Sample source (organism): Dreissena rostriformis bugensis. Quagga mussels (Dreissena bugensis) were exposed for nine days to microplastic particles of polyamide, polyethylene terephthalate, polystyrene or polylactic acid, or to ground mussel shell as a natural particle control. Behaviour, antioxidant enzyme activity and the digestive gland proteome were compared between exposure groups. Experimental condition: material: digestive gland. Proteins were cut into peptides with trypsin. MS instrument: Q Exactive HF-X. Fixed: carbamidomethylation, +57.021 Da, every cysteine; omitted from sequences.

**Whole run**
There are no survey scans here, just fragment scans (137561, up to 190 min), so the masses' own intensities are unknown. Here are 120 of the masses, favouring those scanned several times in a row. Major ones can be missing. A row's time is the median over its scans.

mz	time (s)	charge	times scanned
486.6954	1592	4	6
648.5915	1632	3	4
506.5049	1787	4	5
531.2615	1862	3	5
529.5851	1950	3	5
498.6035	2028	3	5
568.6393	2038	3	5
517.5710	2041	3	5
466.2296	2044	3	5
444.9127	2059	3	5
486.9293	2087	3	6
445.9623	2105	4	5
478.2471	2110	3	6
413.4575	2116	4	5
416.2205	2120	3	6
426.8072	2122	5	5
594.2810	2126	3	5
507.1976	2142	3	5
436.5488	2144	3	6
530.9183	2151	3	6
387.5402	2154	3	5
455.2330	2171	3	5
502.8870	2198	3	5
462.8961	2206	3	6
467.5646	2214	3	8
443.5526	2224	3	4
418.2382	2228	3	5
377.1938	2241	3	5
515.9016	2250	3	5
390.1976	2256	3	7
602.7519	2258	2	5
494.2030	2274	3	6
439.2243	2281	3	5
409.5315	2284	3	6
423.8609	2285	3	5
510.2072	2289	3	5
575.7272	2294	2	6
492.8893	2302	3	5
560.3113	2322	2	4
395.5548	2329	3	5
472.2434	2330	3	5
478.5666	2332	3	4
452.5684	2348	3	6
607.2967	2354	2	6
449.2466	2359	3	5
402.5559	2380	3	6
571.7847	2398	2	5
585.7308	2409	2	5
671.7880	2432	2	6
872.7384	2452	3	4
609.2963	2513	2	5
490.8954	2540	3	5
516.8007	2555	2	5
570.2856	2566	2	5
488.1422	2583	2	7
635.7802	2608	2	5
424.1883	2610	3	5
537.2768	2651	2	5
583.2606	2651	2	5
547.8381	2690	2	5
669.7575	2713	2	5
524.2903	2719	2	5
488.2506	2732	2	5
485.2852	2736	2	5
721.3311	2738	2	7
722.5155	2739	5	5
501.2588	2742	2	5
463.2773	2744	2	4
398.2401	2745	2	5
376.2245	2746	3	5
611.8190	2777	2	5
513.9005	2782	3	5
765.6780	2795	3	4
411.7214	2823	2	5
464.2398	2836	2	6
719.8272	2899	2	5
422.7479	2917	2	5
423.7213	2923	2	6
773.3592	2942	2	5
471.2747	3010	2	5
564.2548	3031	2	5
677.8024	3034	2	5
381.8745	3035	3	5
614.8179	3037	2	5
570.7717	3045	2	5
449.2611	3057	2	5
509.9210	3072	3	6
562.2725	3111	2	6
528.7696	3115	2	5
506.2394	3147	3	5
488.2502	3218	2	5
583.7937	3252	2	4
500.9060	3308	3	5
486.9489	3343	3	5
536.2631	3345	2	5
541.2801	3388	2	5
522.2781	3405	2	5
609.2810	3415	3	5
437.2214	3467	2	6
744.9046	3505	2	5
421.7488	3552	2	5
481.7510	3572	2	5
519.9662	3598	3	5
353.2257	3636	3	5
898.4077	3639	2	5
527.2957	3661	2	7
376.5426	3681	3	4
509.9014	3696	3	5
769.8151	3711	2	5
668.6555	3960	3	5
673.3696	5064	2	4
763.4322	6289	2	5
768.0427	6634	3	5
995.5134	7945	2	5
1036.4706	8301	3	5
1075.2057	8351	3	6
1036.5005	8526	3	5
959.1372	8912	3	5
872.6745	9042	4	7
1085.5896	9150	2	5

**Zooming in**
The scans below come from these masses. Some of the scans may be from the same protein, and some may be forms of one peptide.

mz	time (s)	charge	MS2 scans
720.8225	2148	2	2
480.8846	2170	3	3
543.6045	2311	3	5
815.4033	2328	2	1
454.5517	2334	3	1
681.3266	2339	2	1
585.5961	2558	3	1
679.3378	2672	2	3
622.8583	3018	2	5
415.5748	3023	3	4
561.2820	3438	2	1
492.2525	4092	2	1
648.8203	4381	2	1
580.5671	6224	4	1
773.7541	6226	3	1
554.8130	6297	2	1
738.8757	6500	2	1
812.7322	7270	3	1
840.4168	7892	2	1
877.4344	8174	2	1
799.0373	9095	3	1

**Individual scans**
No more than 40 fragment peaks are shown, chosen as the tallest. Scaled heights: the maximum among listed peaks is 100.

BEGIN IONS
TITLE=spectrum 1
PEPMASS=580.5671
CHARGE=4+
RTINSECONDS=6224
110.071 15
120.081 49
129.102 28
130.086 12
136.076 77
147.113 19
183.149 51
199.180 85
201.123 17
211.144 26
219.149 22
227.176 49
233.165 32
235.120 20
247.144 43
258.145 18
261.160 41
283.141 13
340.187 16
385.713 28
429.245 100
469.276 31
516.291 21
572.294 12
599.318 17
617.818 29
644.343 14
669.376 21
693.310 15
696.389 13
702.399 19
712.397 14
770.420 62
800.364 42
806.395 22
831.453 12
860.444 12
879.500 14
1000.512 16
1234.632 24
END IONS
Candidate sequences:
#1 LIYPLESGLVPHYTGHIPGQK | 90%
Peak identities:
110.07 → imm. H
129.10 → y1-H2O
130.09 → y1-NH3
136.08 → imm. Y
147.11 → y1
183.15 → internal-PL-CO
199.18 → a2
211.14 → internal-PL
227.18 → b2
235.12 → internal-PH
258.15 → y2-NH3
283.14 → internal-PGQ
340.19 → internal-PLE
429.25 → y4
469.28 → b4-H2O
617.82 → y11(2+)
693.31 → internal-PHYTGH
860.44 → y16(2+)
1000.51 → y9
1234.63 → y11

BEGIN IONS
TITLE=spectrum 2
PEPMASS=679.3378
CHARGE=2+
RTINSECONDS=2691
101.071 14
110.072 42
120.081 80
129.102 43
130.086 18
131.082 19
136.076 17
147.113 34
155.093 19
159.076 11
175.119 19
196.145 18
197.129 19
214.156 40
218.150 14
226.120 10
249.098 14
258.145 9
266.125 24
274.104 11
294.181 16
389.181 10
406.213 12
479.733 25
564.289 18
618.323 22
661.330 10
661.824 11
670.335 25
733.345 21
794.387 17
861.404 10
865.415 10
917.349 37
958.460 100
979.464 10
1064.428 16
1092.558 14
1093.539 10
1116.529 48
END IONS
Candidate sequences:
#1 QIGTPQDSEQVR | 99%
Peak identities:
101.07 → a1
175.12 → y1
214.16 → a2
479.73 → y8(2+)
618.32 → y5
670.34 → prec-H2O(2+)
733.35 → y6
861.40 → y7
958.46 → y8
1116.53 → y10

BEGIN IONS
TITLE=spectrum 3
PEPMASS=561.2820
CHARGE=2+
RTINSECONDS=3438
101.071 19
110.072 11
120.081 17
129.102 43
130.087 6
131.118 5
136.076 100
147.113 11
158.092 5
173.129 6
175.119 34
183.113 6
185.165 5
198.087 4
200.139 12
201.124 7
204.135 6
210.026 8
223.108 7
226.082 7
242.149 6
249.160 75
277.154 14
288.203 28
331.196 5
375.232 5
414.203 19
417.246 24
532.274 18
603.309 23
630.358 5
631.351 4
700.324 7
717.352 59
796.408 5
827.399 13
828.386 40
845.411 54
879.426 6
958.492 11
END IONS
Candidate sequences:
#1 YLQNADELR | 99%
Peak identities:
101.07 → imm. Q
136.08 → imm. Y
158.09 → y1-NH3
175.12 → y1
242.15 → internal-LQ
249.16 → a2
277.15 → b2
288.20 → y2
414.20 → y7-H2O(2+)
417.25 → y3
532.27 → y4
603.31 → y5
700.32 → y6-NH3
717.35 → y6
827.40 → y7-H2O
828.39 → y7-NH3
845.41 → y7
958.49 → y8

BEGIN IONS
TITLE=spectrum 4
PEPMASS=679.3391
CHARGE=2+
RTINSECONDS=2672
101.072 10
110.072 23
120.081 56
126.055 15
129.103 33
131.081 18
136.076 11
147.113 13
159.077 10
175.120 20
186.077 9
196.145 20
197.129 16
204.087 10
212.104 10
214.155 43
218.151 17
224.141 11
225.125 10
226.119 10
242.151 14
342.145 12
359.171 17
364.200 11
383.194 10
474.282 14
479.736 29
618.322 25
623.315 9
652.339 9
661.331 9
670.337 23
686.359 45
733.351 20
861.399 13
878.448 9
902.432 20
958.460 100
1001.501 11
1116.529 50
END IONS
The same precursor as scan 2 and at about the same time. Shared peaks include scan 2's y1, y5, y6, y7, y8, y8(2+) and y10.
Candidate sequences:
#1 QIGTPQDSEQVR | 99%
Peak identities:
101.07 → a1
131.08 → internal-GT-CO
159.08 → internal-GT
175.12 → y1
214.16 → a2
224.14 → b2-H2O
225.13 → b2-NH3
226.12 → internal-PQ
242.15 → b2
383.19 → b4-NH3
479.74 → y8(2+)
618.32 → y5
670.34 → prec-H2O(2+)
733.35 → y6
861.40 → y7
958.46 → y8
1116.53 → y10

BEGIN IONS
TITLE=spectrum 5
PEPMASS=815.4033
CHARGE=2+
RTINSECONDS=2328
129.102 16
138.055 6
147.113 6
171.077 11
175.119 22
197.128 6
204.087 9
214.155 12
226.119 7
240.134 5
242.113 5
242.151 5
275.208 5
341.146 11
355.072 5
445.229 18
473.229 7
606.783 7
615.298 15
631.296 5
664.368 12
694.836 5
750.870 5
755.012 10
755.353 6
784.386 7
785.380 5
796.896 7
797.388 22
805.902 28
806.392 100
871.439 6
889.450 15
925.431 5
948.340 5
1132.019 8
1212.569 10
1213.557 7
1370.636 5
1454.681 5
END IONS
Candidate sequences:
#1 QIGTPQDSEQVRDR selected as M+1 | 80%
Peak identities:
175.12 → y1
214.16 → a2
226.12 → internal-PQ
242.15 → b2
341.15 → internal-PQD
445.23 → y7(2+)
606.78 → y10-NH3(2+)
615.30 → y10(2+)
750.87 → y13(2+)
805.90 → prec-H2O(2+)
806.39 → prec-NH3(2+)
871.44 → y7-H2O
889.45 → y7
1212.57 → y10-NH3
1370.64 → y12-NH3
1454.68 → b13

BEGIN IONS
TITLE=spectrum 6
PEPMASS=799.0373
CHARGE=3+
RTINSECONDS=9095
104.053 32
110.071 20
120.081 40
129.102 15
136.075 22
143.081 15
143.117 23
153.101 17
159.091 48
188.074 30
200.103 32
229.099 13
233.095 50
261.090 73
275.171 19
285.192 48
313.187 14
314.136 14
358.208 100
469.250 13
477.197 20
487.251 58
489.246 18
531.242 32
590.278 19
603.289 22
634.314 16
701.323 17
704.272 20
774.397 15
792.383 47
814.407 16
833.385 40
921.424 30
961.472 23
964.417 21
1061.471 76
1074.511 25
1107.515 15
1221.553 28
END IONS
Candidate sequences: unidentified

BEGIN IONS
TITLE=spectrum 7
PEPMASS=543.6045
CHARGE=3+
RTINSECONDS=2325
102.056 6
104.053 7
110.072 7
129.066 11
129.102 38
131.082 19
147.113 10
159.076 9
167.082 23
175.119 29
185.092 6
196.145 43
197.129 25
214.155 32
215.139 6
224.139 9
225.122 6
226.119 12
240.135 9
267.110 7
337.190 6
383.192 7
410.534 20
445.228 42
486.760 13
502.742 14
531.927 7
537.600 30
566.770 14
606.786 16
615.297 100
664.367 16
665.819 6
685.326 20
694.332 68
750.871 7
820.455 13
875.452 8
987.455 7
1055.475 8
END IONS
Candidate sequences:
#1 QIGTPQDSEQVRDR | 99%
Peak identities:
102.06 → imm. E
131.08 → internal-GT-CO
159.08 → internal-GT
175.12 → y1
214.16 → a2
224.14 → b2-H2O
225.12 → b2-NH3
226.12 → internal-PQ
337.19 → y5(2+)
383.19 → b4-NH3
445.23 → y7(2+)
502.74 → y8(2+)
537.60 → prec-H2O(3+)
566.77 → y9(2+)
606.79 → y10-NH3(2+)
615.30 → y10(2+)
665.82 → y11(2+)
685.33 → y12-H2O(2+)
694.33 → y12(2+)
750.87 → y13(2+)
987.46 → y8-NH3

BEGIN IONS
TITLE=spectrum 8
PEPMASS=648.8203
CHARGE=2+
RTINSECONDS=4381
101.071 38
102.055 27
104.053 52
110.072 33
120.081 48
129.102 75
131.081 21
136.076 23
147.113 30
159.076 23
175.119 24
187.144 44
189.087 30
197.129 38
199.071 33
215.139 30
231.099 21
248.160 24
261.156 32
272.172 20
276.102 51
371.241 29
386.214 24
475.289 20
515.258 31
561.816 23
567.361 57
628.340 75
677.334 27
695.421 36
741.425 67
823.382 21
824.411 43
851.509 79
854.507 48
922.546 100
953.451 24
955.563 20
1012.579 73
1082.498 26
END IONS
Candidate sequences:
#1 LTEEFSDTLNK | 99%
Peak identities:
102.06 → imm. E
120.08 → imm. F
129.10 → y1-H2O
147.11 → y1
187.14 → a2
197.13 → b2-H2O
215.14 → b2
261.16 → y2
475.29 → y4
677.33 → y6
824.41 → y7
953.45 → y8
1082.50 → y9

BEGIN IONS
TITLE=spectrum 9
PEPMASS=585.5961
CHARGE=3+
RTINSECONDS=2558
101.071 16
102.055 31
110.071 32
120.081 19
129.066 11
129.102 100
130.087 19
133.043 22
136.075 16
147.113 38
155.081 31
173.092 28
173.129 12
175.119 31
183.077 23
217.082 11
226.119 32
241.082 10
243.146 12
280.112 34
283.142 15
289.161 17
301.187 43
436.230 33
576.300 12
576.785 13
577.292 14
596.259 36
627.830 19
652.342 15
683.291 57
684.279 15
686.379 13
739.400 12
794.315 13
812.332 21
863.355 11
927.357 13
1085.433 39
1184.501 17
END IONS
Candidate sequences: no peptide assigned

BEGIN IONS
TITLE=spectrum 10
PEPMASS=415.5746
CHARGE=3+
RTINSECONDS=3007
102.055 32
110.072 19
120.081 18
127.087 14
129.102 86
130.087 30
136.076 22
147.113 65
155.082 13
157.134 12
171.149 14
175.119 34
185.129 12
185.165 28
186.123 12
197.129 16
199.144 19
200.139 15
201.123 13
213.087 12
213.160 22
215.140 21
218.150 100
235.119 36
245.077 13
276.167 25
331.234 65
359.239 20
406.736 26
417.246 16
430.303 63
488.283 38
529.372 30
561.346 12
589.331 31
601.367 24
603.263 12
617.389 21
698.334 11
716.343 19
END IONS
Candidate sequences:
#1 ETVEKLDGILK | 60%
Peak identities:
102.06 → a1
129.10 → y1-H2O
130.09 → y1-NH3
147.11 → y1
213.09 → b2-H2O
430.30 → y4

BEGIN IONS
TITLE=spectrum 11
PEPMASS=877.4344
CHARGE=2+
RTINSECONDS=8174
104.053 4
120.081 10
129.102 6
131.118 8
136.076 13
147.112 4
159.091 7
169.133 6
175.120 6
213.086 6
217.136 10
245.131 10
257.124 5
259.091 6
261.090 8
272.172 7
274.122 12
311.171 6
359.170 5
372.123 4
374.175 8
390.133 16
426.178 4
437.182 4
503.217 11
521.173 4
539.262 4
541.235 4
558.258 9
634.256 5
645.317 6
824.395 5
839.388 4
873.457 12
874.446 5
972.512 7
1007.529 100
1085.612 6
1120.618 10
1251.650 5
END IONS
Candidate sequences:
#1 LMEQ(deam)MIPGYTGFIPR | 99%
Peak identities:
104.05 → imm. M
120.08 → imm. F
136.08 → imm. Y
175.12 → y1
217.14 → a2
245.13 → b2
259.09 → internal-EQ(deam)
261.09 → internal-ME
272.17 → y2
372.12 → internal-MEQ(deam)-H2O
374.18 → b3
390.13 → internal-MEQ(deam)
503.22 → b4
521.17 → internal-MEQ(deam)M
634.26 → b5
1007.53 → y9
1120.62 → y10
1251.65 → y11

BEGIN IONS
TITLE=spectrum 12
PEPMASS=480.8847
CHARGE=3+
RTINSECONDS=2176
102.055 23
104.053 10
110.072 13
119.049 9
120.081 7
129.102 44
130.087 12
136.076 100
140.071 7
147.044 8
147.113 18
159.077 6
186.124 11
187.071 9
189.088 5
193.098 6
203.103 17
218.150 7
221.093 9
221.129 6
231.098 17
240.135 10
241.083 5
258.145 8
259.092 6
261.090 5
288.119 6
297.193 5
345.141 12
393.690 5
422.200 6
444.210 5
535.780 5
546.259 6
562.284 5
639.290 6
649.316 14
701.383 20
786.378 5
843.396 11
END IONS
Candidate sequences:
#1 YGETFGHSTENAK | 99%
Peak identities:
102.06 → imm. E
110.07 → imm. H
120.08 → imm. F
129.10 → y1-H2O
130.09 → y1-NH3
136.08 → imm. Y
147.11 → y1
159.08 → internal-GE-CO
187.07 → internal-GE
189.09 → internal-ST
193.10 → a2
203.10 → internal-ET-CO
218.15 → y2
221.09 → b2
231.10 → internal-ET
288.12 → internal-GET
345.14 → internal-TEN
393.69 → y7(2+)
422.20 → y8(2+)
444.21 → y4-NH3
546.26 → y10(2+)
562.28 → y5
639.29 → y12(2+)
649.32 → y6
786.38 → y7
843.40 → y8

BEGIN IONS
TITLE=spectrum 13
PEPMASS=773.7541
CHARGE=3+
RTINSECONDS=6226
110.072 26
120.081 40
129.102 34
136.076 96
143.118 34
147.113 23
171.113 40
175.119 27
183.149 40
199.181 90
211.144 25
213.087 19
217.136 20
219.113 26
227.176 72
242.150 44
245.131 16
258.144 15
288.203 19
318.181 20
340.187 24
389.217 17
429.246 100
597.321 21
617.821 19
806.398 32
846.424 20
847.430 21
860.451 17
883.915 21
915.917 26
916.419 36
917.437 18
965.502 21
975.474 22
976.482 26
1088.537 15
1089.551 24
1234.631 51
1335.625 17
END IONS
Same neutral mass as scan 1, at another charge and at about the same time. Shared peaks include that scan's b2, y1, y4, y11, y11(2+) and y16(2+).
Candidate sequences:
#1 LIYPLESGLVPHYTGHIPGQK | 90%
Peak identities:
110.07 → imm. H
129.10 → y1-H2O
136.08 → imm. Y
143.12 → internal-GL-CO
147.11 → y1
171.11 → internal-GL
183.15 → internal-PL-CO
199.18 → a2
211.14 → internal-PL
227.18 → b2
258.14 → y2-NH3
340.19 → internal-PLE
429.25 → y4
597.32 → internal-PLESGL
617.82 → y11(2+)
860.45 → y16(2+)
965.50 → y18(2+)
1234.63 → y11

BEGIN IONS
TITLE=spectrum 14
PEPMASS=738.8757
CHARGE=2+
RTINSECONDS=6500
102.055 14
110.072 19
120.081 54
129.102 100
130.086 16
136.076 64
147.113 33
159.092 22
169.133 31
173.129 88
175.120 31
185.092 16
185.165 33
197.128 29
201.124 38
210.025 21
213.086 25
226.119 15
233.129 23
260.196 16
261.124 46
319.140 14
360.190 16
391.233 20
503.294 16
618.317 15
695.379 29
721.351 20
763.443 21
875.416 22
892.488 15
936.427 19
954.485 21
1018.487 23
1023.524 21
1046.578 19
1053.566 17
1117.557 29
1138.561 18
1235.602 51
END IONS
Candidate sequences: none found

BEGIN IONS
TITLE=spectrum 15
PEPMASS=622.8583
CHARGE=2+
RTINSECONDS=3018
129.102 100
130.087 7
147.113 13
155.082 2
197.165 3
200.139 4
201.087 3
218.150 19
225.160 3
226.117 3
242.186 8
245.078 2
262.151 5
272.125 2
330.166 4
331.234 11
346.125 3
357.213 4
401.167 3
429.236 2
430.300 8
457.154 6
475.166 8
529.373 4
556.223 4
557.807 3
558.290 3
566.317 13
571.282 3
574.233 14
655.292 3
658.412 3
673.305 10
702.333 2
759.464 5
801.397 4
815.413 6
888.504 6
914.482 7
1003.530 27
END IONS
Candidate sequences:
#1 ETVEKLDGILK | 75%
Peak identities:
129.10 → y1-H2O
130.09 → y1-NH3
147.11 → y1
242.19 → y2-H2O
330.17 → b3
430.30 → y4
658.41 → y6
815.41 → b7

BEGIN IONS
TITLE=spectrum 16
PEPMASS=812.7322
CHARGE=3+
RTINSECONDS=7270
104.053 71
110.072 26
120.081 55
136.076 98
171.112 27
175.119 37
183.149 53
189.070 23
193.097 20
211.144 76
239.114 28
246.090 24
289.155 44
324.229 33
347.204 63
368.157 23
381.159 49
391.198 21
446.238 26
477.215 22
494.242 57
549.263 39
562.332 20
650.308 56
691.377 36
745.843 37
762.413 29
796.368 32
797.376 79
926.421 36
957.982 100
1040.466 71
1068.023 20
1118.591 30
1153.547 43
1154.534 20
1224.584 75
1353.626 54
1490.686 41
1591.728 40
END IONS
Candidate sequences:
#1 LGMGYPIITHEALNEFTSDTAR | 99%
Peak identities:
104.05 → imm. M
110.07 → imm. H
120.08 → imm. F
136.08 → imm. Y
171.11 → b2
175.12 → y1
183.15 → internal-PI-CO
189.07 → internal-GM
211.14 → internal-PI
239.11 → internal-TH
246.09 → internal-GMG
324.23 → internal-PII
347.20 → y3
368.16 → internal-THE
549.26 → y5
562.33 → internal-PIITH
650.31 → y6
691.38 → internal-PIITHE
745.84 → y13(2+)
796.37 → y14(2+)
797.38 → y7
926.42 → y8
957.98 → y17(2+)
1040.47 → y9
1068.02 → y19(2+)
1153.55 → y10
1224.58 → y11
1353.63 → y12
1490.69 → y13
1591.73 → y14

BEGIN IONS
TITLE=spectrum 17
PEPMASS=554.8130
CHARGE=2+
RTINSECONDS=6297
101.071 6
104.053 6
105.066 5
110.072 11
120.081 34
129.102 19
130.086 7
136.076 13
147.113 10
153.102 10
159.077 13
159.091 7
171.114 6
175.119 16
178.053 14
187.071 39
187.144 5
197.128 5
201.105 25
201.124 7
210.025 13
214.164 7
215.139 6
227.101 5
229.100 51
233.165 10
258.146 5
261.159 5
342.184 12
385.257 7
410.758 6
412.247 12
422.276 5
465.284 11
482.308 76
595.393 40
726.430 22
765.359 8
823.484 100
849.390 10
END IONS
Candidate sequences:
#1 DAVPMLPPIR | 99%
Peak identities:
104.05 → imm. M
159.08 → a2
171.11 → internal-AV
175.12 → y1
187.07 → b2
197.13 → internal-VP
201.11 → internal-PM-CO
229.10 → internal-PM
258.15 → a3
342.18 → internal-PML
385.26 → y3
412.25 → y7(2+)
465.28 → y4-NH3
482.31 → y4
595.39 → y5
726.43 → y6
823.48 → y7

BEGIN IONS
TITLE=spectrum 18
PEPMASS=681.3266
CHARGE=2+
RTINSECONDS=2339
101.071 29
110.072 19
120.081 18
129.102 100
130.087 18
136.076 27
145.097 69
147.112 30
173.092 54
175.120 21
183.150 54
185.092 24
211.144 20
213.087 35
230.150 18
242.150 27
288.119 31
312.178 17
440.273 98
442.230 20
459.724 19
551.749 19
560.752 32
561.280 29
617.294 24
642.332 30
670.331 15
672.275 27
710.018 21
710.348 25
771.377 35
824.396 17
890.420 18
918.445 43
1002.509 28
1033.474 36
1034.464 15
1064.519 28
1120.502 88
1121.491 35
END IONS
Candidate sequences:
#1 GAISDFESDHRK | 99%
Peak identities:
101.07 → a2
110.07 → imm. H
120.08 → imm. F
129.10 → y1-H2O
130.09 → y1-NH3
147.11 → y1
242.15 → b3
440.27 → y3
459.72 → y7(2+)
551.75 → y9-H2O(2+)
560.75 → y9(2+)
617.29 → y10(2+)
642.33 → y5
771.38 → y6
918.45 → y7
1033.47 → y8
1120.50 → y9

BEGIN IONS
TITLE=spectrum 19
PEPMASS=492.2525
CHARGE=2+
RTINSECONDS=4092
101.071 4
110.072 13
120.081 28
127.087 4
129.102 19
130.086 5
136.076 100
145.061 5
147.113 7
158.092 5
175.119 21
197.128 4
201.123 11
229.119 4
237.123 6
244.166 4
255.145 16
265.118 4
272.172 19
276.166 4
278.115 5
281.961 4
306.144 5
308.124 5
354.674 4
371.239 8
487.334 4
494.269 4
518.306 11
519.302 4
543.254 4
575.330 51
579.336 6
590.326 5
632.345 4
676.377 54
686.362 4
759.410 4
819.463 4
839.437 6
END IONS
Candidate sequences:
#1 SGYTGFVPR | 99%
Peak identities:
120.08 → imm. F
136.08 → imm. Y
145.06 → b2
158.09 → y1-NH3
175.12 → y1
197.13 → internal-VP
237.12 → internal-YT-CO
255.15 → y2-NH3
265.12 → internal-YT
272.17 → y2
306.14 → internal-TGF
308.12 → b3
371.24 → y3
518.31 → y4
575.33 → y5
676.38 → y6
839.44 → y7

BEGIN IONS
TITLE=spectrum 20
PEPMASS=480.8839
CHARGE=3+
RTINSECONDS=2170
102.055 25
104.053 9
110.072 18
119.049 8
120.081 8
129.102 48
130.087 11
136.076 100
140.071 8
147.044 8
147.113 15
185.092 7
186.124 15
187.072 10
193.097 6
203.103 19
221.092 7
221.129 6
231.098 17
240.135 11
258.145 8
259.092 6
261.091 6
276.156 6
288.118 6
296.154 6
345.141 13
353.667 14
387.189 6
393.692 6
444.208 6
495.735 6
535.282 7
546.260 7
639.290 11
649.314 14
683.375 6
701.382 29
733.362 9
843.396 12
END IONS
The same precursor as scan 12 and at about the same time. Recurring here: scan 12's b2, y1, y6, y7(2+), y8, y10(2+) and y12(2+).
Candidate sequences:
#1 YGETFGHSTENAK | 99%
Peak identities:
102.06 → imm. E
110.07 → imm. H
120.08 → imm. F
129.10 → y1-H2O
130.09 → y1-NH3
136.08 → imm. Y
147.11 → y1
187.07 → internal-GE
193.10 → a2
203.10 → internal-ET-CO
221.09 → b2
231.10 → internal-ET
288.12 → internal-GET
345.14 → internal-TEN
393.69 → y7(2+)
444.21 → y4-NH3
495.74 → y9(2+)
546.26 → y10(2+)
639.29 → y12(2+)
649.31 → y6
843.40 → y8

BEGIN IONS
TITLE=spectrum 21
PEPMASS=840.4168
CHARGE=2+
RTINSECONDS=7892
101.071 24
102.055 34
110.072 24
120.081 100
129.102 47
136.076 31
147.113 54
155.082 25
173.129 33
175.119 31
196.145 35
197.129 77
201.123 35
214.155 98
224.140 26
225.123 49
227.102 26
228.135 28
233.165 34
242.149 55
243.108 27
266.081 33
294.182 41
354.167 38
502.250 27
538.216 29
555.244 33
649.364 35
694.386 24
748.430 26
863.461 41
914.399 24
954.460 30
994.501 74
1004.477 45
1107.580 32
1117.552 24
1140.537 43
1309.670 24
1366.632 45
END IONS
Candidate sequences:
#1 QLESDIMDVNQIFK | 99%
Peak identities:
101.07 → a1
102.06 → imm. E
120.08 → imm. F
129.10 → y1-H2O
147.11 → y1
214.16 → a2
224.14 → b2-H2O
225.12 → b2-NH3
242.15 → b2
243.11 → internal-NQ
294.18 → y2
354.17 → b3-NH3
555.24 → b5-H2O
649.36 → y5
748.43 → y6
863.46 → y7
914.40 → b8-H2O
994.50 → y8
1107.58 → y9

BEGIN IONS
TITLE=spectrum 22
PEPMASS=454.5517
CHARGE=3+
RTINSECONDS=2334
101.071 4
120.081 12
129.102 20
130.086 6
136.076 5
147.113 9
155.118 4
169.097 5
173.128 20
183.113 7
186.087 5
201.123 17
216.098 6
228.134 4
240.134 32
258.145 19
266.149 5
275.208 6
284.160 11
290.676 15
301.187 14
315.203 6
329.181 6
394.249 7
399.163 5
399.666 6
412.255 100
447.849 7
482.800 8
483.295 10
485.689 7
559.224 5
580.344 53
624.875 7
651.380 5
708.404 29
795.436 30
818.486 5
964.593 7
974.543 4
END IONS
Candidate sequences:
#1 GAISDFESDHRK | 60%
Peak identities:
101.07 → a2
120.08 → imm. F
129.10 → y1-H2O
130.09 → y1-NH3
147.11 → y1
301.19 → a4
329.18 → b4

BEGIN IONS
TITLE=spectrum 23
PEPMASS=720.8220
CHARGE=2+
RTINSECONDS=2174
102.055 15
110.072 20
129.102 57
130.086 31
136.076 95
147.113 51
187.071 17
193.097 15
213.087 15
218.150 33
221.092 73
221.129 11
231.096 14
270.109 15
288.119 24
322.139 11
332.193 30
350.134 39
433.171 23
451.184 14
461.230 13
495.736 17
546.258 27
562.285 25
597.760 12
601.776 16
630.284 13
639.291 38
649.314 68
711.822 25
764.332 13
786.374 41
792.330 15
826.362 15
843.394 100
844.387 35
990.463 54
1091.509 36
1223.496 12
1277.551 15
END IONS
The same neutral mass as scan 20, in a different charge state and at about the same time. Recurring here: scan 20's b2, y1, y6, y8, y9(2+), y10(2+) and y12(2+).
Candidate sequences:
#1 YGETFGHSTENAK | 99%
Peak identities:
102.06 → imm. E
110.07 → imm. H
129.10 → y1-H2O
130.09 → y1-NH3
136.08 → imm. Y
147.11 → y1
187.07 → internal-GE
193.10 → a2
213.09 → internal-ET-H2O
218.15 → y2
221.09 → b2
231.10 → internal-ET
270.11 → internal-GET-H2O
288.12 → internal-GET
322.14 → a3
332.19 → y3
350.13 → b3
433.17 → b4-H2O
451.18 → b4
461.23 → y4
495.74 → y9(2+)
546.26 → y10(2+)
562.29 → y5
601.78 → y11-H2O(2+)
630.28 → y12-H2O(2+)
639.29 → y12(2+)
649.31 → y6
711.82 → prec-H2O(2+)
764.33 → a7
786.37 → y7
792.33 → b7
826.36 → y8-NH3
843.39 → y8
990.46 → y9
1091.51 → y10
1223.50 → b11

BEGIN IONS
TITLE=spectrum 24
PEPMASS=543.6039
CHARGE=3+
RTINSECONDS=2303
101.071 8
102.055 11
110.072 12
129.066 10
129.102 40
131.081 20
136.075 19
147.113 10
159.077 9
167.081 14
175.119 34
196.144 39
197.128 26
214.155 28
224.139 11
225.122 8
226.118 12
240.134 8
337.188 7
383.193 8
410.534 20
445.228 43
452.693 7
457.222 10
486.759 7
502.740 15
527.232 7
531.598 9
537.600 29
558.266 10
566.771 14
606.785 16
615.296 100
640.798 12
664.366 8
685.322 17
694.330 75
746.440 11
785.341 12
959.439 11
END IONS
Same precursor as scan 7 and at about the same time. Shared peaks include scan 7's y1, y5(2+), y7(2+), y8(2+), y9(2+), y10(2+) and y12(2+).
Candidate sequences:
#1 QIGTPQDSEQVRDR | 99%
Peak identities:
101.07 → a1
102.06 → imm. E
131.08 → internal-GT-CO
159.08 → internal-GT
175.12 → y1
214.16 → a2
224.14 → b2-H2O
225.12 → b2-NH3
226.12 → internal-PQ
337.19 → y5(2+)
383.19 → b4-NH3
445.23 → y7(2+)
502.74 → y8(2+)
537.60 → prec-H2O(3+)
566.77 → y9(2+)
606.79 → y10-NH3(2+)
615.30 → y10(2+)
685.32 → y12-H2O(2+)
694.33 → y12(2+)

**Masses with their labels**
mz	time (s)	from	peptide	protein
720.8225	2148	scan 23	YGETFGHSTENAK	Ciliary microtubule inner protein 2A-C-like domain-containing protein (A0A9D4FAJ7)
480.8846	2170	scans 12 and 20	YGETFGHSTENAK	Ciliary microtubule inner protein 2A-C-like domain-containing protein (A0A9D4FAJ7)
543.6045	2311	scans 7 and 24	QIGTPQDSEQVRDR	t-SNARE coiled-coil homology domain-containing protein (A0A9D3YCS9)
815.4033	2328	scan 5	QIGTPQDSEQVRDR selected as M+1 (uncertain)	t-SNARE coiled-coil homology domain-containing protein (A0A9D3YCS9), if the peptide is right
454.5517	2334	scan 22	GAISDFESDHRK (uncertain)	Ciliary microtubule inner protein 2A-C-like domain-containing protein (A0A9D4FAJ7), if the peptide is right
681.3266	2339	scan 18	GAISDFESDHRK	Ciliary microtubule inner protein 2A-C-like domain-containing protein (A0A9D4FAJ7)
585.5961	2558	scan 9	not assigned	-
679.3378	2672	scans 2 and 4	QIGTPQDSEQVR	t-SNARE coiled-coil homology domain-containing protein (A0A9D3YCS9)
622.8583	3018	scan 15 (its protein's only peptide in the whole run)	ETVEKLDGILK (uncertain)	B box-type domain-containing protein (A0A9D4C4N7), if the peptide is right (rests on one peptide)
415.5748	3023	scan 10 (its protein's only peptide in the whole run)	ETVEKLDGILK (uncertain)	B box-type domain-containing protein (A0A9D4C4N7), if the peptide is right (rests on one peptide)
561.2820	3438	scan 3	YLQNADELR	Ciliary microtubule inner protein 2A-C-like domain-containing protein (A0A9D4FAJ7)
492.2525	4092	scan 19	SGYTGFVPR	Ciliary microtubule inner protein 2A-C-like domain-containing protein (A0A9D4FAJ7)
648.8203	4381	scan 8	LTEEFSDTLNK	t-SNARE coiled-coil homology domain-containing protein (A0A9D3YCS9)
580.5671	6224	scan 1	LIYPLESGLVPHYTGHIPGQK	Ciliary microtubule inner protein 2A-C-like domain-containing protein (A0A9D4FAJ7)
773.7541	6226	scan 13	LIYPLESGLVPHYTGHIPGQK	Ciliary microtubule inner protein 2A-C-like domain-containing protein (A0A9D4FAJ7)
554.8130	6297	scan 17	DAVPMLPPIR	Ciliary microtubule inner protein 2A-C-like domain-containing protein (A0A9D4FAJ7)
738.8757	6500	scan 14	not assigned	-
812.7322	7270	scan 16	LGMGYPIITHEALNEFTSDTAR	Ciliary microtubule inner protein 2A-C-like domain-containing protein (A0A9D4FAJ7)
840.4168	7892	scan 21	QLESDIMDVNQIFK	t-SNARE coiled-coil homology domain-containing protein (A0A9D3YCS9)
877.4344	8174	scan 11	LMEQ(deam)MIPGYTGFIPR	Ciliary microtubule inner protein 2A-C-like domain-containing protein (A0A9D4FAJ7)
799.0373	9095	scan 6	not assigned	-

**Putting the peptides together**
- Scans 1, 3, 11, 12, 13, 16, 17, 18, 19, 20 and 23: 8 peptides of Ciliary microtubule inner protein 2A-C-like domain-containing protein (DPMN_148280, A0A9D4FAJ7, Dreissena polymorpha). These scans cover residues 90-104, 119-139, 152-161, 204-212, 217-238, 261-281 and 284-296 of its 304 residues. Scan 22 may belong here too.
- Scans 2, 4, 7, 8, 21 and 24: 4 peptides of t-SNARE coiled-coil homology domain-containing protein (DPMN_085452, A0A9D3YCS9, Dreissena polymorpha). These scans cover residues 53-66, 108-118 and 187-200 of its 267 residues. Scan 5 may belong here too.